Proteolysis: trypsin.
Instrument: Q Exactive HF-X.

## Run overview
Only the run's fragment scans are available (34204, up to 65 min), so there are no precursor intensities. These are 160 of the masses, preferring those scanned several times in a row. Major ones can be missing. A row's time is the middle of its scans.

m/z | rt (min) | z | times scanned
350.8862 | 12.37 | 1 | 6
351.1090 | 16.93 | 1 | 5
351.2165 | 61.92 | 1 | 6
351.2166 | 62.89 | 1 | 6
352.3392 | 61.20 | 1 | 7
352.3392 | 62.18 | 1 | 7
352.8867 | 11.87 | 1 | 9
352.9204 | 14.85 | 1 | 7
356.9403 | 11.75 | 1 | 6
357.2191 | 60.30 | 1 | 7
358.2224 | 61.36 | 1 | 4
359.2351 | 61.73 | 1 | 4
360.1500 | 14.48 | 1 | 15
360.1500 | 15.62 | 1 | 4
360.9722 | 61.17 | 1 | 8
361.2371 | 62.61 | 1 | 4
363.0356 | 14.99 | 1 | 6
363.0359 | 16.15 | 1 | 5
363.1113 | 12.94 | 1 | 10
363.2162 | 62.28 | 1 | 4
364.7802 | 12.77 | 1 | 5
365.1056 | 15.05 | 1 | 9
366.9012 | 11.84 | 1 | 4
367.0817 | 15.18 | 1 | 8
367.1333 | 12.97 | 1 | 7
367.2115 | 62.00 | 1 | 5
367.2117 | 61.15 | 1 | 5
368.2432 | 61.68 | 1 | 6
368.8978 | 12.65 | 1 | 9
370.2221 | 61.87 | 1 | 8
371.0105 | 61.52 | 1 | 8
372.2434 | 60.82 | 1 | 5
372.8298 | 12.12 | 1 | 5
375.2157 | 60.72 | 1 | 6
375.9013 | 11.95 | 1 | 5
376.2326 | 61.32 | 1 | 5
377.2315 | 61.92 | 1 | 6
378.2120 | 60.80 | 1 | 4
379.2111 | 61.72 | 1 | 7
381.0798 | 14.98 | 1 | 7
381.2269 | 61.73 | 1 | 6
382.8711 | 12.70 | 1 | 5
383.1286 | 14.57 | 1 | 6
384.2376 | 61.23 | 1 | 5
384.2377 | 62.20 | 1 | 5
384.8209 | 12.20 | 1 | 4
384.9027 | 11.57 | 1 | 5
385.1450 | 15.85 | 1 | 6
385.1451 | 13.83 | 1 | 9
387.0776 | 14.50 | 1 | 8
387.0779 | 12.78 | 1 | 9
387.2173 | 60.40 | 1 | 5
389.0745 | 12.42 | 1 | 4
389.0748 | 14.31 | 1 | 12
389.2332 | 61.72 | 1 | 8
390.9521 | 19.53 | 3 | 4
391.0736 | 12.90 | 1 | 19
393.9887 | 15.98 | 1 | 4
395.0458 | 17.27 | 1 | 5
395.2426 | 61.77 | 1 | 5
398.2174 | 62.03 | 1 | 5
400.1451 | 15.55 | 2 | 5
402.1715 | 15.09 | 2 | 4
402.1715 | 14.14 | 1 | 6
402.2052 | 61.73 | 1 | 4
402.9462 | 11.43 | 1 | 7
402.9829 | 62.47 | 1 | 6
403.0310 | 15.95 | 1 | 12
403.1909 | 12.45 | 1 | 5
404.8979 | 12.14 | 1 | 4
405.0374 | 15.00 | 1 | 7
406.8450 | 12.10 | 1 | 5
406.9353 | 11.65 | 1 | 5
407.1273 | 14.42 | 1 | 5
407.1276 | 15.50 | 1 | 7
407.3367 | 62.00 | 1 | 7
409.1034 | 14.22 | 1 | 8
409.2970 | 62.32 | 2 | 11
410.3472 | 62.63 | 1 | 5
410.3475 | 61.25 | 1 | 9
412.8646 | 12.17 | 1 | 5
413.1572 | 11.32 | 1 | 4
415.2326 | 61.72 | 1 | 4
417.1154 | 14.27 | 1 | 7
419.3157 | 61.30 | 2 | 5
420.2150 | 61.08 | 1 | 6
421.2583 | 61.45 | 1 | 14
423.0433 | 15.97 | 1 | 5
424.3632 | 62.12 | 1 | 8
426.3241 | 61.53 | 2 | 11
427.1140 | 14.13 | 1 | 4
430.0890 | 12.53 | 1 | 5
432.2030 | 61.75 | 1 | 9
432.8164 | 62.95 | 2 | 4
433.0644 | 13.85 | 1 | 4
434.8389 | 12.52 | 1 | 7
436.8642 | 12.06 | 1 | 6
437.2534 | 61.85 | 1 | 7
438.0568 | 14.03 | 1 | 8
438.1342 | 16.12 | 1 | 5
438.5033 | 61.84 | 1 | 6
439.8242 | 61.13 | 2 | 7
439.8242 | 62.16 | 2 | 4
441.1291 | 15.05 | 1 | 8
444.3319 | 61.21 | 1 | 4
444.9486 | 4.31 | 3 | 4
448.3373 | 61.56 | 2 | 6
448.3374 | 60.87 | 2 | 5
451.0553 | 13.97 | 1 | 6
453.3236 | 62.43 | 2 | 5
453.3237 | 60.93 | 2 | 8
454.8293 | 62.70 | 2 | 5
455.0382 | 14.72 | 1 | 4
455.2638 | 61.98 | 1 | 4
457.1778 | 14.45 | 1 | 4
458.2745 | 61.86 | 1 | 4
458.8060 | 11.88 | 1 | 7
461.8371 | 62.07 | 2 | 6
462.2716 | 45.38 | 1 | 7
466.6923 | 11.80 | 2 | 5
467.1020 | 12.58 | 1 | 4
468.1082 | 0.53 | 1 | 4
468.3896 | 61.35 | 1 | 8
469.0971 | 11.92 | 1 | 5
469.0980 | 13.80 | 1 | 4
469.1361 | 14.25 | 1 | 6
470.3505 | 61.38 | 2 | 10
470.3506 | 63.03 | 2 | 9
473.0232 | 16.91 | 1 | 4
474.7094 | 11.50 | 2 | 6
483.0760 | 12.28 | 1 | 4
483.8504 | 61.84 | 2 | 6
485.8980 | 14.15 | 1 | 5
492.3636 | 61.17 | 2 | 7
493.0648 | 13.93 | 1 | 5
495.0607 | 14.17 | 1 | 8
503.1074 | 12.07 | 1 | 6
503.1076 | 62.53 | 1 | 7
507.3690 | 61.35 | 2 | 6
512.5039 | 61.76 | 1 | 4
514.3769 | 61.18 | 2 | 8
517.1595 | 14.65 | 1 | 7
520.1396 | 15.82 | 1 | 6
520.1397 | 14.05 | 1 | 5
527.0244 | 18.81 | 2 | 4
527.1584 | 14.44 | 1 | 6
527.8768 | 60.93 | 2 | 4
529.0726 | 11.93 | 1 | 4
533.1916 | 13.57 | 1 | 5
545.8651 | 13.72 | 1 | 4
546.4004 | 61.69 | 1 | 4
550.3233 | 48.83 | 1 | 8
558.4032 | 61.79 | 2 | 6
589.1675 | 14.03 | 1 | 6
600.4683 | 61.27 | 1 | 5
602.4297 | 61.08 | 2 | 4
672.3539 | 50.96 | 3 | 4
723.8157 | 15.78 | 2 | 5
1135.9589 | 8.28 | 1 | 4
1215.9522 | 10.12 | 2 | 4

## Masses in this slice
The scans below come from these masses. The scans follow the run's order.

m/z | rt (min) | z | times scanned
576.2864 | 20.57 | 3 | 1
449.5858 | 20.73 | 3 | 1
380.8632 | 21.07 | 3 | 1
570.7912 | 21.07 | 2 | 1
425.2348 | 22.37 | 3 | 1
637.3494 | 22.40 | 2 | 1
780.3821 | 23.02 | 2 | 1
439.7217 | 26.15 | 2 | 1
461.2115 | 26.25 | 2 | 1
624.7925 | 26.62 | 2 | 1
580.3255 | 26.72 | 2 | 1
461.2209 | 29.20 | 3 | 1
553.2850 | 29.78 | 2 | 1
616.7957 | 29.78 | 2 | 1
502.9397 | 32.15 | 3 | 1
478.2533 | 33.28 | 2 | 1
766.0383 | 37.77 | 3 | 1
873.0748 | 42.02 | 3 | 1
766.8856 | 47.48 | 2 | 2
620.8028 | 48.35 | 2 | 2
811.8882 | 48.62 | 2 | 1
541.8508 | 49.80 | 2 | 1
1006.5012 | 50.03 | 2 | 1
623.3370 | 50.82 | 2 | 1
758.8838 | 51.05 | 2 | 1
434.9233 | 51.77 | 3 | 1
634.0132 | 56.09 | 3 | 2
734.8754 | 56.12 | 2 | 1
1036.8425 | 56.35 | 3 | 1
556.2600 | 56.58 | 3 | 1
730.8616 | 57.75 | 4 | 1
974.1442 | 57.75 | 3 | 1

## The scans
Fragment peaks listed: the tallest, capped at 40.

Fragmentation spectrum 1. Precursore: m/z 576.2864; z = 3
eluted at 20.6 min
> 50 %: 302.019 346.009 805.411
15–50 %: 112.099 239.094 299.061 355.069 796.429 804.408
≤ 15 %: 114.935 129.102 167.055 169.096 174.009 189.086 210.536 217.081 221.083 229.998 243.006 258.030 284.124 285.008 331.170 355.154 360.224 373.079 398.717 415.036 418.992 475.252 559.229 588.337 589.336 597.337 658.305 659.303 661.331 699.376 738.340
Top candidate: KPEDGPNVQTPAQM[Oxidation]AK 60%
Explained peaks:
* 129.102 = y1-H2O
* 169.096 = b3-H2O 2+
* 331.170 = y6 2+
* 597.337 = y6-CH4SO
* 661.331 = y6
* 738.340 = b7

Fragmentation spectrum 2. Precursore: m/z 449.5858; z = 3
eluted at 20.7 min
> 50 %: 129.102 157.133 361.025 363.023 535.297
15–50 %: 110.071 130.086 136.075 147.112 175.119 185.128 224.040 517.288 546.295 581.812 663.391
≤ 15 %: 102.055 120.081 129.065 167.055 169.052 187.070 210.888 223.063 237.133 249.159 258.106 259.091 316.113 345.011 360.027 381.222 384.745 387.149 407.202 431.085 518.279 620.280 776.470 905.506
Top candidate: ALAGEELKPGPHK 99%
Explained peaks:
* 102.055 = immonium E
* 110.071 = immonium H
* 129.065 = int(AG)
* 129.102 = y1-H2O
* 130.086 = y1-NH3
* 147.112 = y1
* 157.133 = a2
* 185.128 = b2
* 187.070 = int(GE)
* 258.106 = int(AGE)
* 259.091 = int(EE)
* 316.113 = int(GEE)
* 381.222 = y3
* 387.149 = int(AGEE)
* 535.297 = y5
* 546.295 = y10 2+
* 581.812 = y11 2+
* 663.391 = y6
* 776.470 = y7

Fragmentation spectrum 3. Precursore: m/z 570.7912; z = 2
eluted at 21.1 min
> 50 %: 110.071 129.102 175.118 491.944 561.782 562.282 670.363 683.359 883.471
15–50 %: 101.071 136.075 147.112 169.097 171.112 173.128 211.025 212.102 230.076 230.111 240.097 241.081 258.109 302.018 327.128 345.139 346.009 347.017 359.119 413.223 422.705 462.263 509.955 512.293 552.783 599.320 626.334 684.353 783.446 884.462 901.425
Top candidate: QESLGNVTHR 99%
Explained peaks:
* 101.071 = a1
* 110.071 = immonium H
* 171.112 = int(LG)
* 175.118 = y1
* 230.111 = a2
* 240.097 = b2-H2O
* 241.081 = b2-NH3
* 258.109 = b2
* 327.128 = b3-H2O
* 345.139 = b3
* 413.223 = y3
* 512.293 = y4
* 561.782 = precursor-H2O 2+
* 562.282 = precursor-NH3 2+
* 626.334 = y5
* 683.359 = y6
* 883.471 = y8

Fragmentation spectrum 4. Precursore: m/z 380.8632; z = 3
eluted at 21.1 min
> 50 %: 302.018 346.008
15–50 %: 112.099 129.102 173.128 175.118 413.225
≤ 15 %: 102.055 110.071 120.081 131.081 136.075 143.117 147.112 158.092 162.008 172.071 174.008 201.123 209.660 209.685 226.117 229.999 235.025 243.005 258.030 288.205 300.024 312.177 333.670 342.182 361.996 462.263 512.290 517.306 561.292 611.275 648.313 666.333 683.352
The same neutral mass as scan 3, at another charge and at about the same time. Shared peaks include that scan's y1, y3, y4 and y6.
Top candidate: QESLGNVTHR 99%
Explained peaks:
* 102.055 = immonium E
* 110.071 = immonium H
* 158.092 = y1-NH3
* 175.118 = y1
* 312.177 = y2
* 333.670 = y6-NH3 2+
* 342.182 = y6 2+
* 413.225 = y3
* 512.290 = y4
* 611.275 = b6-H2O
* 666.333 = y6-NH3
* 683.352 = y6

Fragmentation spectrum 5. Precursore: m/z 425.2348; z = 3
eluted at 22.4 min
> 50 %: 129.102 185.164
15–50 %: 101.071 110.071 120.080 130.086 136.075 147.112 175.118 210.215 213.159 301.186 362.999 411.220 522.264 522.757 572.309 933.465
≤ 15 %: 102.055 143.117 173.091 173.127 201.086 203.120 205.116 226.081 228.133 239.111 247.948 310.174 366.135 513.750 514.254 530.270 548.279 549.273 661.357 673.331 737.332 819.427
Top candidate: LVQNGTLHTYK 99%
Explained peaks:
* 101.071 = immonium Q
* 110.071 = immonium H
* 129.102 = y1-H2O
* 130.086 = y1-NH3
* 136.075 = immonium Y
* 147.112 = y1
* 185.164 = a2
* 213.159 = b2
* 228.133 = int(VQ)
* 239.111 = int(HT)
* 310.174 = y2
* 411.220 = y3
* 522.264 = y9-H2O 2+
* 522.757 = y9-NH3 2+
* 530.270 = y4-H2O
* 548.279 = y4
* 661.357 = y5
* 819.427 = y7
* 933.465 = y8

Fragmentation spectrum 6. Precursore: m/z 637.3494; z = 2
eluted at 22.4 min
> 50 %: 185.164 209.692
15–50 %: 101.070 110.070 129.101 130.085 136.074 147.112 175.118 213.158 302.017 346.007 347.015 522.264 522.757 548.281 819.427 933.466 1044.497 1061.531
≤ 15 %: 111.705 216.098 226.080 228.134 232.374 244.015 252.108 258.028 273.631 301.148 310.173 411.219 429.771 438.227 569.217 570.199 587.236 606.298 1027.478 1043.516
The same neutral mass as scan 5, in a different charge state and at about the same time. Recurring here: scan 5's b2, y1, y2, y3, y4, y7 and y8.
Top candidate: LVQNGTLHTYK 99%
Explained peaks:
* 101.070 = immonium Q
* 110.070 = immonium H
* 129.101 = y1-H2O
* 130.085 = y1-NH3
* 136.074 = immonium Y
* 147.112 = y1
* 185.164 = a2
* 213.158 = b2
* 228.134 = int(VQ)
* 310.173 = y2
* 411.219 = y3
* 438.227 = b4-NH3
* 522.264 = y9-H2O 2+
* 522.757 = y9-NH3 2+
* 548.281 = y4
* 819.427 = y7
* 933.466 = y8
* 1043.516 = y9-H2O
* 1044.497 = y9-NH3
* 1061.531 = y9

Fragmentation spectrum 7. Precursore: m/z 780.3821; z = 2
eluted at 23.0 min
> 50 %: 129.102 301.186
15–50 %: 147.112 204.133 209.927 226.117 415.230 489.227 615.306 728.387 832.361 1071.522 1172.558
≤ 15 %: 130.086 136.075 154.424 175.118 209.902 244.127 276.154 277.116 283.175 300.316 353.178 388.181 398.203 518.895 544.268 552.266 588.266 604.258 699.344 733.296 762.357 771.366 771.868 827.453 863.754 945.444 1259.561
Top candidate: SGDKTDEVIAENPGK 99%
Explained peaks:
* 129.102 = y1-H2O
* 130.086 = y1-NH3
* 147.112 = y1
* 204.133 = y2
* 244.127 = int(DK)
* 283.175 = y3-H2O
* 301.186 = y3
* 388.181 = b4
* 398.203 = y4-NH3
* 415.230 = y4
* 489.227 = b5
* 544.268 = y5
* 604.258 = b6
* 615.306 = y6
* 699.344 = y13-H2O 2+
* 728.387 = y7
* 733.296 = b7
* 771.366 = precursor-H2O 2+
* 771.868 = precursor-NH3 2+
* 827.453 = y8
* 832.361 = b8
* 945.444 = b9
* 1071.522 = y10
* 1172.558 = y11
* 1259.561 = b12

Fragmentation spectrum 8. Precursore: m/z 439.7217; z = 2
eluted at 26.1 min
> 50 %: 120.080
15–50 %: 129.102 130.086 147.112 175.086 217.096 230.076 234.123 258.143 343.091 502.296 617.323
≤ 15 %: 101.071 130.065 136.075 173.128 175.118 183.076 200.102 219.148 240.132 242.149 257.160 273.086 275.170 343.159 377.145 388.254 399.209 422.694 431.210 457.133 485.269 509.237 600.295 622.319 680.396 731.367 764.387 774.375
Top candidate: NFDNLQK 99%
Explained peaks:
* 101.071 = immonium Q
* 120.080 = immonium F
* 129.102 = y1-H2O
* 130.086 = y1-NH3
* 147.112 = y1
* 230.076 = int(DN)
* 234.123 = a2
* 242.149 = int(LQ)
* 257.160 = y2-H2O
* 258.143 = y2-NH3
* 275.170 = y2
* 343.159 = int(DNL)
* 377.145 = b3
* 388.254 = y3
* 431.210 = precursor-NH3 2+
* 485.269 = y4-NH3
* 502.296 = y4
* 600.295 = y5-NH3
* 617.323 = y5
* 764.387 = y6

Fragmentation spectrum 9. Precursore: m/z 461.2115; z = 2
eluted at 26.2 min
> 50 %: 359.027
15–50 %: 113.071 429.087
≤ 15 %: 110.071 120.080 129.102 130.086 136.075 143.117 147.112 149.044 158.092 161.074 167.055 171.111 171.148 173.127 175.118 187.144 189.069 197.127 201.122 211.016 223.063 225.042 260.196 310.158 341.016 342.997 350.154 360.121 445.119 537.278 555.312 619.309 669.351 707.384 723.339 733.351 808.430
Top candidate: GMNPM[Oxidation]DLK 60% or GMNP[Oxidation]MDLK 15%
These differ only in where the modification sits.
Explained peaks for the first candidate:
* 129.102 = y1-H2O
* 130.086 = y1-NH3
* 147.112 = y1
* 161.074 = a2
* 189.069 = b2
* 260.196 = y2
* 310.158 = y5 2+
* 555.312 = y5-CH4SO
* 619.309 = y5
* 669.351 = y6-CH4SO
* 733.351 = y6

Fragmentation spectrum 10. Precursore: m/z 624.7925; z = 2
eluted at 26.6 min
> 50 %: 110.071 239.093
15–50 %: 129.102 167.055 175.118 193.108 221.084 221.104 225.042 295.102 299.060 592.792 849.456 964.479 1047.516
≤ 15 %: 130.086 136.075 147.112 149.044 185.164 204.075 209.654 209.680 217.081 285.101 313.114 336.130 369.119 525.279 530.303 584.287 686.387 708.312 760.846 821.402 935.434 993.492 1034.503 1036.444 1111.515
Top candidate: HM[Oxidation]DYGVQLNR 99%
Explained peaks:
* 110.071 = immonium H
* 136.075 = immonium Y
* 175.118 = y1
* 221.104 = b2-CH4SO
* 285.101 = b2
* 336.130 = b3-CH4SO
* 530.303 = y4
* 592.792 = precursor-CH4SO 2+
* 686.387 = y6
* 849.456 = y7
* 964.479 = y8
* 1047.516 = y9-CH4SO
* 1111.515 = y9

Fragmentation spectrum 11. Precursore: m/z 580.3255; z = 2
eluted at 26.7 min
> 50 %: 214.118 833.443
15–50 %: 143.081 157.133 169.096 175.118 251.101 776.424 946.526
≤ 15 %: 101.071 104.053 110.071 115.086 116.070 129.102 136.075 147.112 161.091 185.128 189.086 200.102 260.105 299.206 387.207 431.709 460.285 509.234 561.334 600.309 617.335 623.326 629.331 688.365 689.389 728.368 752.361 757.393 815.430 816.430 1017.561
Top candidate: AAAIGSQTTLAR 99%
Explained peaks:
* 101.071 = immonium Q
* 115.086 = a2
* 143.081 = b2
* 157.133 = int(AI-CO)
* 175.118 = y1
* 185.128 = int(AI)
* 214.118 = b3
* 460.285 = y4
* 561.334 = y5
* 689.389 = y6
* 776.424 = y7
* 815.430 = y8-H2O
* 833.443 = y8
* 946.526 = y9
* 1017.561 = y10

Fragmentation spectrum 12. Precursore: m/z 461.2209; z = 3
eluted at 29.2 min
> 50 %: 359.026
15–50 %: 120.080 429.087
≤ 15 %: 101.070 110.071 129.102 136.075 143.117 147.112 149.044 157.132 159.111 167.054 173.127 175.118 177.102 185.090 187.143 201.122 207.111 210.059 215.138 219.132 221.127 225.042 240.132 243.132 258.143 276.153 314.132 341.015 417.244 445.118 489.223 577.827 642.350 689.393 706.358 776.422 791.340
Top candidate: TFGVSVSHDNYR 90%
Explained peaks:
* 110.071 = immonium H
* 120.080 = immonium F
* 136.075 = immonium Y
* 175.118 = y1
* 221.127 = a2
* 489.223 = y8 2+
* 791.340 = y6

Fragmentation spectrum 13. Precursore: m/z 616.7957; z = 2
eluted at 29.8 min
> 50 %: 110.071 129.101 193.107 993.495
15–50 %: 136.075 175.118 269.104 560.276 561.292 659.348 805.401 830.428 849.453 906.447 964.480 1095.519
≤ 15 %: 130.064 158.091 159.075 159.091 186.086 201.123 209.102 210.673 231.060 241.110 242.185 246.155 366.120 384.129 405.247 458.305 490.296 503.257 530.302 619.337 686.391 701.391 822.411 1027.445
Compared with scan 10, this peptide measures about 15.99 Da lighter. Recurring here: scan 10's y1, y4, y6, y7 and y8. Shifted by that mass: scan 10's b2 to 269.104, y9 to 1095.519.
Top candidate: HMDYGVQLNR 99%
Explained peaks:
* 110.071 = immonium H
* 136.075 = immonium Y
* 158.091 = y1-NH3
* 175.118 = y1
* 241.110 = a2
* 269.104 = b2
* 366.120 = b3-H2O
* 384.129 = b3
* 530.302 = y4
* 686.391 = y6
* 849.453 = y7
* 964.480 = y8
* 1095.519 = y9

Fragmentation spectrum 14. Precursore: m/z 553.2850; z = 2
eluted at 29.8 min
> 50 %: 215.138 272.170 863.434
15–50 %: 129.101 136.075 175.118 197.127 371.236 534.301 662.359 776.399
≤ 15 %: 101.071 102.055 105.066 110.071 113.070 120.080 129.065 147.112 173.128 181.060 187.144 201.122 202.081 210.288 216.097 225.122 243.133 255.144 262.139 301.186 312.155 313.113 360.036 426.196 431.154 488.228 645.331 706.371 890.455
Top candidate: ELSNQYVPR 99%
Explained peaks:
* 101.071 = immonium Q
* 102.055 = a1
* 136.075 = immonium Y
* 173.128 = int(LS-CO)
* 175.118 = y1
* 197.127 = int(VP)
* 201.122 = int(LS)
* 202.081 = int(SN)
* 215.138 = a2
* 225.122 = b2-H2O
* 243.133 = b2
* 255.144 = y2-NH3
* 272.170 = y2
* 312.155 = b3-H2O
* 371.236 = y3
* 426.196 = b4-H2O
* 534.301 = y4
* 645.331 = y5-NH3
* 662.359 = y5
* 776.399 = y6
* 863.434 = y7

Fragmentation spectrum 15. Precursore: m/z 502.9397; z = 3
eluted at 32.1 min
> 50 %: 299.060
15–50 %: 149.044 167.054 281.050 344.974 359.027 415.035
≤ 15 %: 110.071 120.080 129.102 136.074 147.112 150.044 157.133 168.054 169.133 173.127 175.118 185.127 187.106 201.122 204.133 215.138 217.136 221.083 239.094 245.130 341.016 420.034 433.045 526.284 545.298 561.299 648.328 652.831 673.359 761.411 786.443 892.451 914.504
Top candidate: AIEAAHQLQEQLR 90%
Explained peaks:
* 110.071 = immonium H
* 157.133 = a2
* 175.118 = y1
* 185.127 = b2
* 526.284 = y8 2+
* 545.298 = y4
* 652.831 = y11-H2O 2+
* 673.359 = y5
* 786.443 = y6
* 914.504 = y7

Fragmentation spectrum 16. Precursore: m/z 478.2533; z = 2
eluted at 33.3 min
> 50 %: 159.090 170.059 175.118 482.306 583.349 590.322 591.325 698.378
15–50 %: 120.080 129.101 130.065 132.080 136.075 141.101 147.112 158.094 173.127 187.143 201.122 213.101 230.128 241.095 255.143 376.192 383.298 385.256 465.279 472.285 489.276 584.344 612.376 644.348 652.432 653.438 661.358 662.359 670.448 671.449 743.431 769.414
Top candidate: WADTPPIR 99%
Explained peaks:
* 158.094 = y1-NH3
* 159.090 = immonium W
* 175.118 = y1
* 230.128 = a2
* 385.256 = y3
* 465.279 = y4-NH3
* 482.306 = y4
* 583.349 = y5
* 698.378 = y6
* 769.414 = y7

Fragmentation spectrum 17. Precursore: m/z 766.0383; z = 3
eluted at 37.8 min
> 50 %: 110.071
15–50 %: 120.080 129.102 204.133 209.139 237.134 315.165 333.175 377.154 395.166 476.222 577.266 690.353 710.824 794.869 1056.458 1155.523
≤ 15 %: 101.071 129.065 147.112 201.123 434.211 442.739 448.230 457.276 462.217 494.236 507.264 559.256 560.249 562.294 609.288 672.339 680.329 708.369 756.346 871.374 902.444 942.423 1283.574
Top candidate: EQHVTIPAHQVNADFFEEGK 99%
Explained peaks:
* 101.071 = immonium Q
* 110.071 = immonium H
* 120.080 = immonium F
* 129.102 = y1-H2O
* 147.112 = y1
* 201.123 = int(VT)
* 204.133 = y2
* 209.139 = int(HV-CO)
* 237.134 = int(HV)
* 315.165 = y3-H2O
* 333.175 = y3
* 377.154 = b3-H2O
* 395.166 = b3
* 434.211 = int(PAHQ)
* 462.217 = y4
* 476.222 = b4-H2O
* 494.236 = b4
* 507.264 = b9 2+
* 577.266 = b5-H2O
* 609.288 = y5
* 690.353 = b6-H2O
* 708.369 = b6
* 710.824 = y12 2+
* 756.346 = y6
* 794.869 = y14 2+
* 871.374 = y7
* 942.423 = y8
* 1056.458 = y9
* 1155.523 = y10
* 1283.574 = y11

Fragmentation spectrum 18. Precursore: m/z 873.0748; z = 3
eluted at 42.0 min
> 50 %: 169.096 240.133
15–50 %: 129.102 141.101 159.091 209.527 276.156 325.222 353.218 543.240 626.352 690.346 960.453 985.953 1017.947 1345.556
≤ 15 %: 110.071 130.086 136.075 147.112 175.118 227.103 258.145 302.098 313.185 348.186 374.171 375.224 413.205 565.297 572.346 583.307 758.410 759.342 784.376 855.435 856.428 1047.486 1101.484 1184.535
Top candidate: PAALTEPEFYWQHNQDPM[Oxidation]AVEK 60% or PAALTEPEFYWQHNQDP[Oxidation]MAVEK 30%
These differ only in where the modification sits.
Explained peaks for the first candidate:
* 110.071 = immonium H
* 129.102 = y1-H2O
* 130.086 = y1-NH3
* 136.075 = immonium Y
* 141.101 = a2
* 147.112 = y1
* 159.091 = immonium W
* 169.096 = b2
* 227.103 = int(EP)
* 240.133 = b3
* 258.145 = y2-H2O
* 276.156 = y2
* 325.222 = a4
* 353.218 = b4
* 374.171 = int(PEF)
* 375.224 = y3
* 565.297 = b6-H2O
* 583.307 = b6
* 626.352 = y6-CH4SO
* 690.346 = y6
* 985.953 = y16-CH4SO 2+
* 1017.947 = y16 2+
* 1047.486 = y9
* 1184.535 = y10

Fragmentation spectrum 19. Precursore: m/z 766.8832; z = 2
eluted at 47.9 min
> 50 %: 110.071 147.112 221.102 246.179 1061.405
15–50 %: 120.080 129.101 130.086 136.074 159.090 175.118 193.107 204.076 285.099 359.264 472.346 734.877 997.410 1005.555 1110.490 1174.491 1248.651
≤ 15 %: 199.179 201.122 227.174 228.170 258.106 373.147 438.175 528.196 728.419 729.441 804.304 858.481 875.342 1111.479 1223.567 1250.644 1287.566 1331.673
Top candidate: HM[Oxidation]GWFEAADLIVK 99%
Explained peaks:
* 110.071 = immonium H
* 120.080 = immonium F
* 129.101 = y1-H2O
* 130.086 = y1-NH3
* 147.112 = y1
* 159.090 = immonium W
* 199.179 = int(LI-CO)
* 221.102 = b2-CH4SO
* 227.174 = int(LI)
* 228.170 = y2-H2O
* 246.179 = y2
* 258.106 = int(AAD)
* 285.099 = b2
* 359.264 = y3
* 438.175 = b7 2+
* 472.346 = y4
* 528.196 = b4
* 729.441 = y7
* 734.877 = precursor-CH4SO 2+
* 804.304 = b6
* 858.481 = y8
* 875.342 = b7
* 997.410 = b9-CH4SO
* 1005.555 = y9
* 1061.405 = b9
* 1110.490 = b10-CH4SO
* 1174.491 = b10
* 1223.567 = b11-CH4SO
* 1248.651 = y11
* 1287.566 = b11

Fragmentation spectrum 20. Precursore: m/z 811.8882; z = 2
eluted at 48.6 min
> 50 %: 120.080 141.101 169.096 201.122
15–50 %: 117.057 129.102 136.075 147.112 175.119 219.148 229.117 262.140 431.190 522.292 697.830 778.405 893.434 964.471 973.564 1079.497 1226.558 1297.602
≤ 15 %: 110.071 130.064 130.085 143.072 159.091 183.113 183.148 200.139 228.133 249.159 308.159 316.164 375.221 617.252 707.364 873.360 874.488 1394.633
Top candidate: EVPAFDADANAFLDK 99%
Explained peaks:
* 120.080 = immonium F
* 129.102 = y1-H2O
* 130.085 = y1-NH3
* 141.101 = int(PA-CO)
* 147.112 = y1
* 169.096 = int(PA)
* 201.122 = a2
* 229.117 = b2
* 262.140 = y2
* 308.159 = b3-H2O
* 316.164 = int(PAF)
* 375.221 = y3
* 431.190 = int(PAFD)
* 522.292 = y4
* 617.252 = int(PAFDAD)
* 697.830 = y13 2+
* 707.364 = y6
* 778.405 = y7
* 893.434 = y8
* 964.471 = y9
* 1079.497 = y10
* 1226.558 = y11
* 1297.602 = y12

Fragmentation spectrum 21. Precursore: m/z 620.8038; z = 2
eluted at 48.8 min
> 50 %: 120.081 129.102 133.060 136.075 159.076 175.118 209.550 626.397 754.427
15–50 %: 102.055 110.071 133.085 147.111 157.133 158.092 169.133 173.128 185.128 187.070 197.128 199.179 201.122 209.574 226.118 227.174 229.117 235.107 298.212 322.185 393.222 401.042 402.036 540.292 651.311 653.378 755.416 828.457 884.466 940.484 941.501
Top candidate: DANGETLFAFR 99%
Explained peaks:
* 102.055 = immonium E
* 120.081 = immonium F
* 158.092 = y1-NH3
* 159.076 = a2
* 175.118 = y1
* 187.070 = b2
* 322.185 = y2
* 393.222 = y3
* 540.292 = y4
* 653.378 = y5
* 754.427 = y6
* 940.484 = y8

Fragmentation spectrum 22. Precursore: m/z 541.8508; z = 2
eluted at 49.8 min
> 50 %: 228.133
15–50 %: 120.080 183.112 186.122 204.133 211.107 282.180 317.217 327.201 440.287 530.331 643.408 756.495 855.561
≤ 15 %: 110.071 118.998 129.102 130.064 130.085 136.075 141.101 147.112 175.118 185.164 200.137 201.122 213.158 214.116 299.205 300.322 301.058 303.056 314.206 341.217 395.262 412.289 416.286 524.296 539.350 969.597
Top candidate: LNVLINVLGK 99%
Explained peaks:
* 129.102 = y1-H2O
* 130.085 = y1-NH3
* 147.112 = y1
* 185.164 = int(VL-CO)
* 186.122 = y2-H2O
* 200.137 = a2
* 204.133 = y2
* 211.107 = b2-NH3
* 213.158 = int(VL)
* 214.116 = int(NV)
* 228.133 = b2
* 299.205 = a3
* 317.217 = y3
* 327.201 = b3
* 341.217 = int(LIN)
* 412.289 = a4
* 416.286 = y4
* 440.287 = b4
* 530.331 = y5
* 643.408 = y6
* 756.495 = y7
* 855.561 = y8
* 969.597 = y9

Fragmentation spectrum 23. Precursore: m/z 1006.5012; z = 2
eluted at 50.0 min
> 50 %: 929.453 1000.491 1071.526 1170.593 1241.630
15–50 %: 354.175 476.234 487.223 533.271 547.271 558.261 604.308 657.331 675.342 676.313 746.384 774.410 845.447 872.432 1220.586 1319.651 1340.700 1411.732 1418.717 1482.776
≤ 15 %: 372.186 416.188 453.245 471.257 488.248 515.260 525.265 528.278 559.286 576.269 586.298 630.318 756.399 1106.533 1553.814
Top candidate: YTTEVVVNVGGTMQMLGGR 60%
Explained peaks:
* 576.269 = b5-H2O
* 675.342 = b6-H2O
* 774.410 = b7-H2O
* 1106.533 = y11
* 1220.586 = y12
* 1319.651 = y13
* 1418.717 = y14

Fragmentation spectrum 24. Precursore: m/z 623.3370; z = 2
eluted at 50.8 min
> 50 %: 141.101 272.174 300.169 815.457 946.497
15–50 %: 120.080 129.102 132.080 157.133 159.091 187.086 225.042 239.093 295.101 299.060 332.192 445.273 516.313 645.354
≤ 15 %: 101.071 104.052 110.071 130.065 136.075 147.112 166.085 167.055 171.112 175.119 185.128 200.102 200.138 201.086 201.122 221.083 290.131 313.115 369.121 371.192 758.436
Top candidate: LWMGLEALGQK 99%
Explained peaks:
* 101.071 = immonium Q
* 104.052 = immonium M
* 129.102 = y1-H2O
* 147.112 = y1
* 157.133 = int(AL-CO)
* 159.091 = immonium W
* 171.112 = int(GL)
* 185.128 = int(AL)
* 201.086 = int(EA)
* 272.174 = a2
* 300.169 = b2
* 332.192 = y3
* 371.192 = int(GLEA)
* 445.273 = y4
* 516.313 = y5
* 645.354 = y6
* 758.436 = y7
* 815.457 = y8
* 946.497 = y9

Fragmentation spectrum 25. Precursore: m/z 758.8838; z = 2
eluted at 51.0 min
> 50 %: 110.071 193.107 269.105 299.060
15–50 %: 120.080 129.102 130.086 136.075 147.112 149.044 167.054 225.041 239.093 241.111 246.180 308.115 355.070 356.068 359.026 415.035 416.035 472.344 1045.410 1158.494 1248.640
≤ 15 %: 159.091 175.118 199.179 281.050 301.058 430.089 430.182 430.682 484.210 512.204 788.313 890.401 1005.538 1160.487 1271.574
Compared with scan 19, this peptide measures about 16.00 Da lighter. The peaks in common include scan 19's y1, y2 and y4. Moved by the same mass, divided by the ion's charge: that scan's b2 to 269.105, b4 to 512.204, b6 to 788.313, b7 2+ to 430.182, b9 to 1045.410.
Top candidate: HMGWFEAADLIVK 99%
Explained peaks:
* 110.071 = immonium H
* 120.080 = immonium F
* 129.102 = y1-H2O
* 130.086 = y1-NH3
* 147.112 = y1
* 159.091 = immonium W
* 241.111 = a2
* 246.180 = y2
* 269.105 = b2
* 308.115 = b3-H2O
* 430.182 = b7 2+
* 430.682 = b7 2+ isotope
* 472.344 = y4
* 484.210 = a4
* 512.204 = b4
* 788.313 = b6
* 1045.410 = b9
* 1158.494 = b10
* 1271.574 = b11

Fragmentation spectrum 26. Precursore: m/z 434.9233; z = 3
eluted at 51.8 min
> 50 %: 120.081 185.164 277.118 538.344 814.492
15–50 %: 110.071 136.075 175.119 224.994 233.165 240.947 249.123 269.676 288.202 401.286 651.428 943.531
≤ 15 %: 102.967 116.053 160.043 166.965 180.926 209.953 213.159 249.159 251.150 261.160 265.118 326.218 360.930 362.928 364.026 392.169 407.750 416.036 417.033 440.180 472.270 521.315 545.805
Top candidate: VLFEYLHLLR 99%
Explained peaks:
* 110.071 = immonium H
* 120.081 = immonium F
* 136.075 = immonium Y
* 175.119 = y1
* 185.164 = a2
* 213.159 = b2
* 249.123 = int(FE-CO)
* 251.150 = int(LH)
* 261.160 = y4-NH3 2+
* 269.676 = y4 2+
* 277.118 = int(FE)
* 288.202 = y2
* 326.218 = y5 2+
* 401.286 = y3
* 407.750 = y6 2+
* 440.180 = int(FEY)
* 472.270 = y7 2+
* 521.315 = y4-NH3
* 538.344 = y4
* 545.805 = y8 2+
* 651.428 = y5
* 814.492 = y6
* 943.531 = y7

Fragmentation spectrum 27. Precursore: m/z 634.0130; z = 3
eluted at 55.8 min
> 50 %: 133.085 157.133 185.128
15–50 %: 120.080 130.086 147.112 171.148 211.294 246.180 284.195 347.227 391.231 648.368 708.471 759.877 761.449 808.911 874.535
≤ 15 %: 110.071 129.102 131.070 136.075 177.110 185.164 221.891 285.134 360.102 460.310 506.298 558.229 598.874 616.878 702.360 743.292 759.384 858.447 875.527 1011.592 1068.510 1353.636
Top candidate: ALVVDDQ[Deamidated]FHLLGMITVK 95%
Explained peaks:
* 110.071 = immonium H
* 120.080 = immonium F
* 129.102 = y1-H2O
* 130.086 = y1-NH3
* 147.112 = y1
* 157.133 = a2
* 185.128 = b2
* 246.180 = y2
* 284.195 = b3
* 285.134 = int(FH)
* 347.227 = y3
* 360.102 = int(DDQ[Deamidated])
* 460.310 = y4
* 506.298 = y9 2+
* 648.368 = y6
* 759.384 = y13 2+
* 761.449 = y7
* 808.911 = y14 2+
* 858.447 = y15 2+
* 874.535 = y8
* 1011.592 = y9

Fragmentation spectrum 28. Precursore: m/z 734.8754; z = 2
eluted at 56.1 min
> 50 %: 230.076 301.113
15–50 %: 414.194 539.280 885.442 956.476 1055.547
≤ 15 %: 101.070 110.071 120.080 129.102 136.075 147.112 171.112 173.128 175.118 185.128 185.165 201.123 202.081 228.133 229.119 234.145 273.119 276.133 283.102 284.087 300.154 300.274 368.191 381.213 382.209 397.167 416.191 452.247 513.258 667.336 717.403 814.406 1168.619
Top candidate: NDALVAAFQSAFSK 99%
Explained peaks:
* 101.070 = immonium Q
* 120.080 = immonium F
* 129.102 = y1-H2O
* 147.112 = y1
* 171.112 = int(VA)
* 185.128 = int(AL)
* 202.081 = a2
* 230.076 = b2
* 234.145 = y2
* 273.119 = a3
* 276.133 = int(FQ)
* 283.102 = b3-H2O
* 284.087 = b3-NH3
* 300.154 = int(DAL)
* 301.113 = b3
* 381.213 = y3
* 397.167 = b4-NH3
* 414.194 = b4
* 452.247 = y4
* 513.258 = b5
* 539.280 = y5
* 667.336 = y6
* 814.406 = y7
* 885.442 = y8
* 956.476 = y9
* 1055.547 = y10
* 1168.619 = y11

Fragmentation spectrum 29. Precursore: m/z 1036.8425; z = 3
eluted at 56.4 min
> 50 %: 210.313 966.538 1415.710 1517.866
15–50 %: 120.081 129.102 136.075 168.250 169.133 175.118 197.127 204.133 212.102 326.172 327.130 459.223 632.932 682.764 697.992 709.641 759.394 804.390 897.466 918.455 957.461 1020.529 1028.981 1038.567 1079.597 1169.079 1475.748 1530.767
Top candidate: no confident match

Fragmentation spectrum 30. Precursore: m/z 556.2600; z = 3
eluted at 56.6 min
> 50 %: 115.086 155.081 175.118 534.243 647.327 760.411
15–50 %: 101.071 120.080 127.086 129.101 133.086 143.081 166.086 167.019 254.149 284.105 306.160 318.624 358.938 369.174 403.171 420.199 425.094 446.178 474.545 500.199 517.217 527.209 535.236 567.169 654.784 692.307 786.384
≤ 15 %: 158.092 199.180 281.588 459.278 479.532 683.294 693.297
Top candidate: no reliable match

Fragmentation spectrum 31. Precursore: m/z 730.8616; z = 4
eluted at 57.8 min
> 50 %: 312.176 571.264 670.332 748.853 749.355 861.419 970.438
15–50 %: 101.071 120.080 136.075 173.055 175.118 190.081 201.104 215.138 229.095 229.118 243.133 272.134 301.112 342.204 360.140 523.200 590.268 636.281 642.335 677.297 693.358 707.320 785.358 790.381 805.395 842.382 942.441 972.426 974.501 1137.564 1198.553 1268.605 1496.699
Top candidate: DRPMAVNGQVVIQPM[Oxidation]MYLALSYDHR 80% or DRPM[Oxidation]AVNGQVVIQPMMYLALSYDHR 15% or DRPMAVNGQVVIQPMM[Oxidation]YLALSYDHR 5%
These differ only in where the modification sits.
Explained peaks for the first candidate:
* 101.071 = immonium Q
* 136.075 = immonium Y
* 175.118 = y1
* 272.134 = b2
* 312.176 = y2
* 571.264 = b5
* 590.268 = y4
* 642.335 = a6
* 670.332 = b6
* 677.297 = y5
* 790.381 = y6
* 861.419 = y7
* 974.501 = y8
* 1137.564 = y9
* 1268.605 = y10

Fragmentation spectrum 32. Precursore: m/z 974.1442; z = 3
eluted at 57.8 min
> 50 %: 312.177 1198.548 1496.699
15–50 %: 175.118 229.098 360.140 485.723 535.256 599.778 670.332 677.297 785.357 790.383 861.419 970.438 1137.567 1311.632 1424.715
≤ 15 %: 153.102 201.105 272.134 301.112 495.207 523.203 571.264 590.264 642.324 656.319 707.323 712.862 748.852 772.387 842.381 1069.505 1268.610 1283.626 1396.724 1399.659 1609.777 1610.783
Top candidate: DRPM[Oxidation]AVNGQVVIQPMMYLALSYDHR 75% or DRPM[Oxidation]AVNGQVVQIPMMYLALSYDHR 10%
The peaks leave doubt about the order of one residue pair.
Explained peaks for the first candidate:
* 175.118 = y1
* 201.105 = int(PM-CO)
* 229.098 = int(PM)
* 272.134 = b2
* 312.177 = y2
* 360.140 = int(PMM)
* 523.203 = int(PMMY)
* 590.264 = y4
* 677.297 = y5
* 707.323 = int(PMMYLA)
* 712.862 = b13 2+
* 748.852 = y12 2+
* 790.383 = y6
* 861.419 = y7
* 1137.567 = y9
* 1268.610 = y10
* 1396.724 = a13
* 1399.659 = y11
* 1424.715 = b13
* 1496.699 = y12

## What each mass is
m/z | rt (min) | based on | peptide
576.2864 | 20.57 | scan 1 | KPEDGPNVQTPAQM[Oxidation]AK (uncertain)
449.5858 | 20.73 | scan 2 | ALAGEELKPGPHK
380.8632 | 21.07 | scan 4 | QESLGNVTHR
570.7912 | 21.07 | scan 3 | QESLGNVTHR
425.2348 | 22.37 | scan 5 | LVQNGTLHTYK
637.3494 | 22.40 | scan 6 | LVQNGTLHTYK
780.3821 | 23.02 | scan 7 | SGDKTDEVIAENPGK
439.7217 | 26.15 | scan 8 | NFDNLQK
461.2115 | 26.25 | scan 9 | GMNPM[Oxidation]DLK (uncertain)
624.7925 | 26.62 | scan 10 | HM[Oxidation]DYGVQLNR
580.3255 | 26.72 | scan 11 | AAAIGSQTTLAR
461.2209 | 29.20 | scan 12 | TFGVSVSHDNYR
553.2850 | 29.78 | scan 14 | ELSNQYVPR
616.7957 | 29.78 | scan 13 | HMDYGVQLNR
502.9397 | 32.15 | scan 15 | AIEAAHQLQEQLR
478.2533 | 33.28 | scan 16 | WADTPPIR
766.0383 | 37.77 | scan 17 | EQHVTIPAHQVNADFFEEGK
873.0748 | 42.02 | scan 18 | PAALTEPEFYWQHNQDPM[Oxidation]AVEK (site uncertain)
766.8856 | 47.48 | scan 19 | HM[Oxidation]GWFEAADLIVK
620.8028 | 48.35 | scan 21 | DANGETLFAFR
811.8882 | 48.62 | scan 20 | EVPAFDADANAFLDK
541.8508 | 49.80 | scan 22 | LNVLINVLGK
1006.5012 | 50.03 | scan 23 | YTTEVVVNVGGTMQMLGGR (uncertain)
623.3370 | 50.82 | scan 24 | LWMGLEALGQK
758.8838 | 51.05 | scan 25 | HMGWFEAADLIVK
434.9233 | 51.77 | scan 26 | VLFEYLHLLR
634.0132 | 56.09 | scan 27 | ALVVDDQ[Deamidated]FHLLGMITVK
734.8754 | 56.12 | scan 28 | NDALVAAFQSAFSK
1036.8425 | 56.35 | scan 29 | unassigned
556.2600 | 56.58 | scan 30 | unassigned
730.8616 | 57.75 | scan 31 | DRPMAVNGQVVIQPM[Oxidation]MYLALSYDHR (site uncertain)
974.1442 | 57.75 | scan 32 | DRPM[Oxidation]AVNGQVVIQPMMYLALSYDHR (uncertain)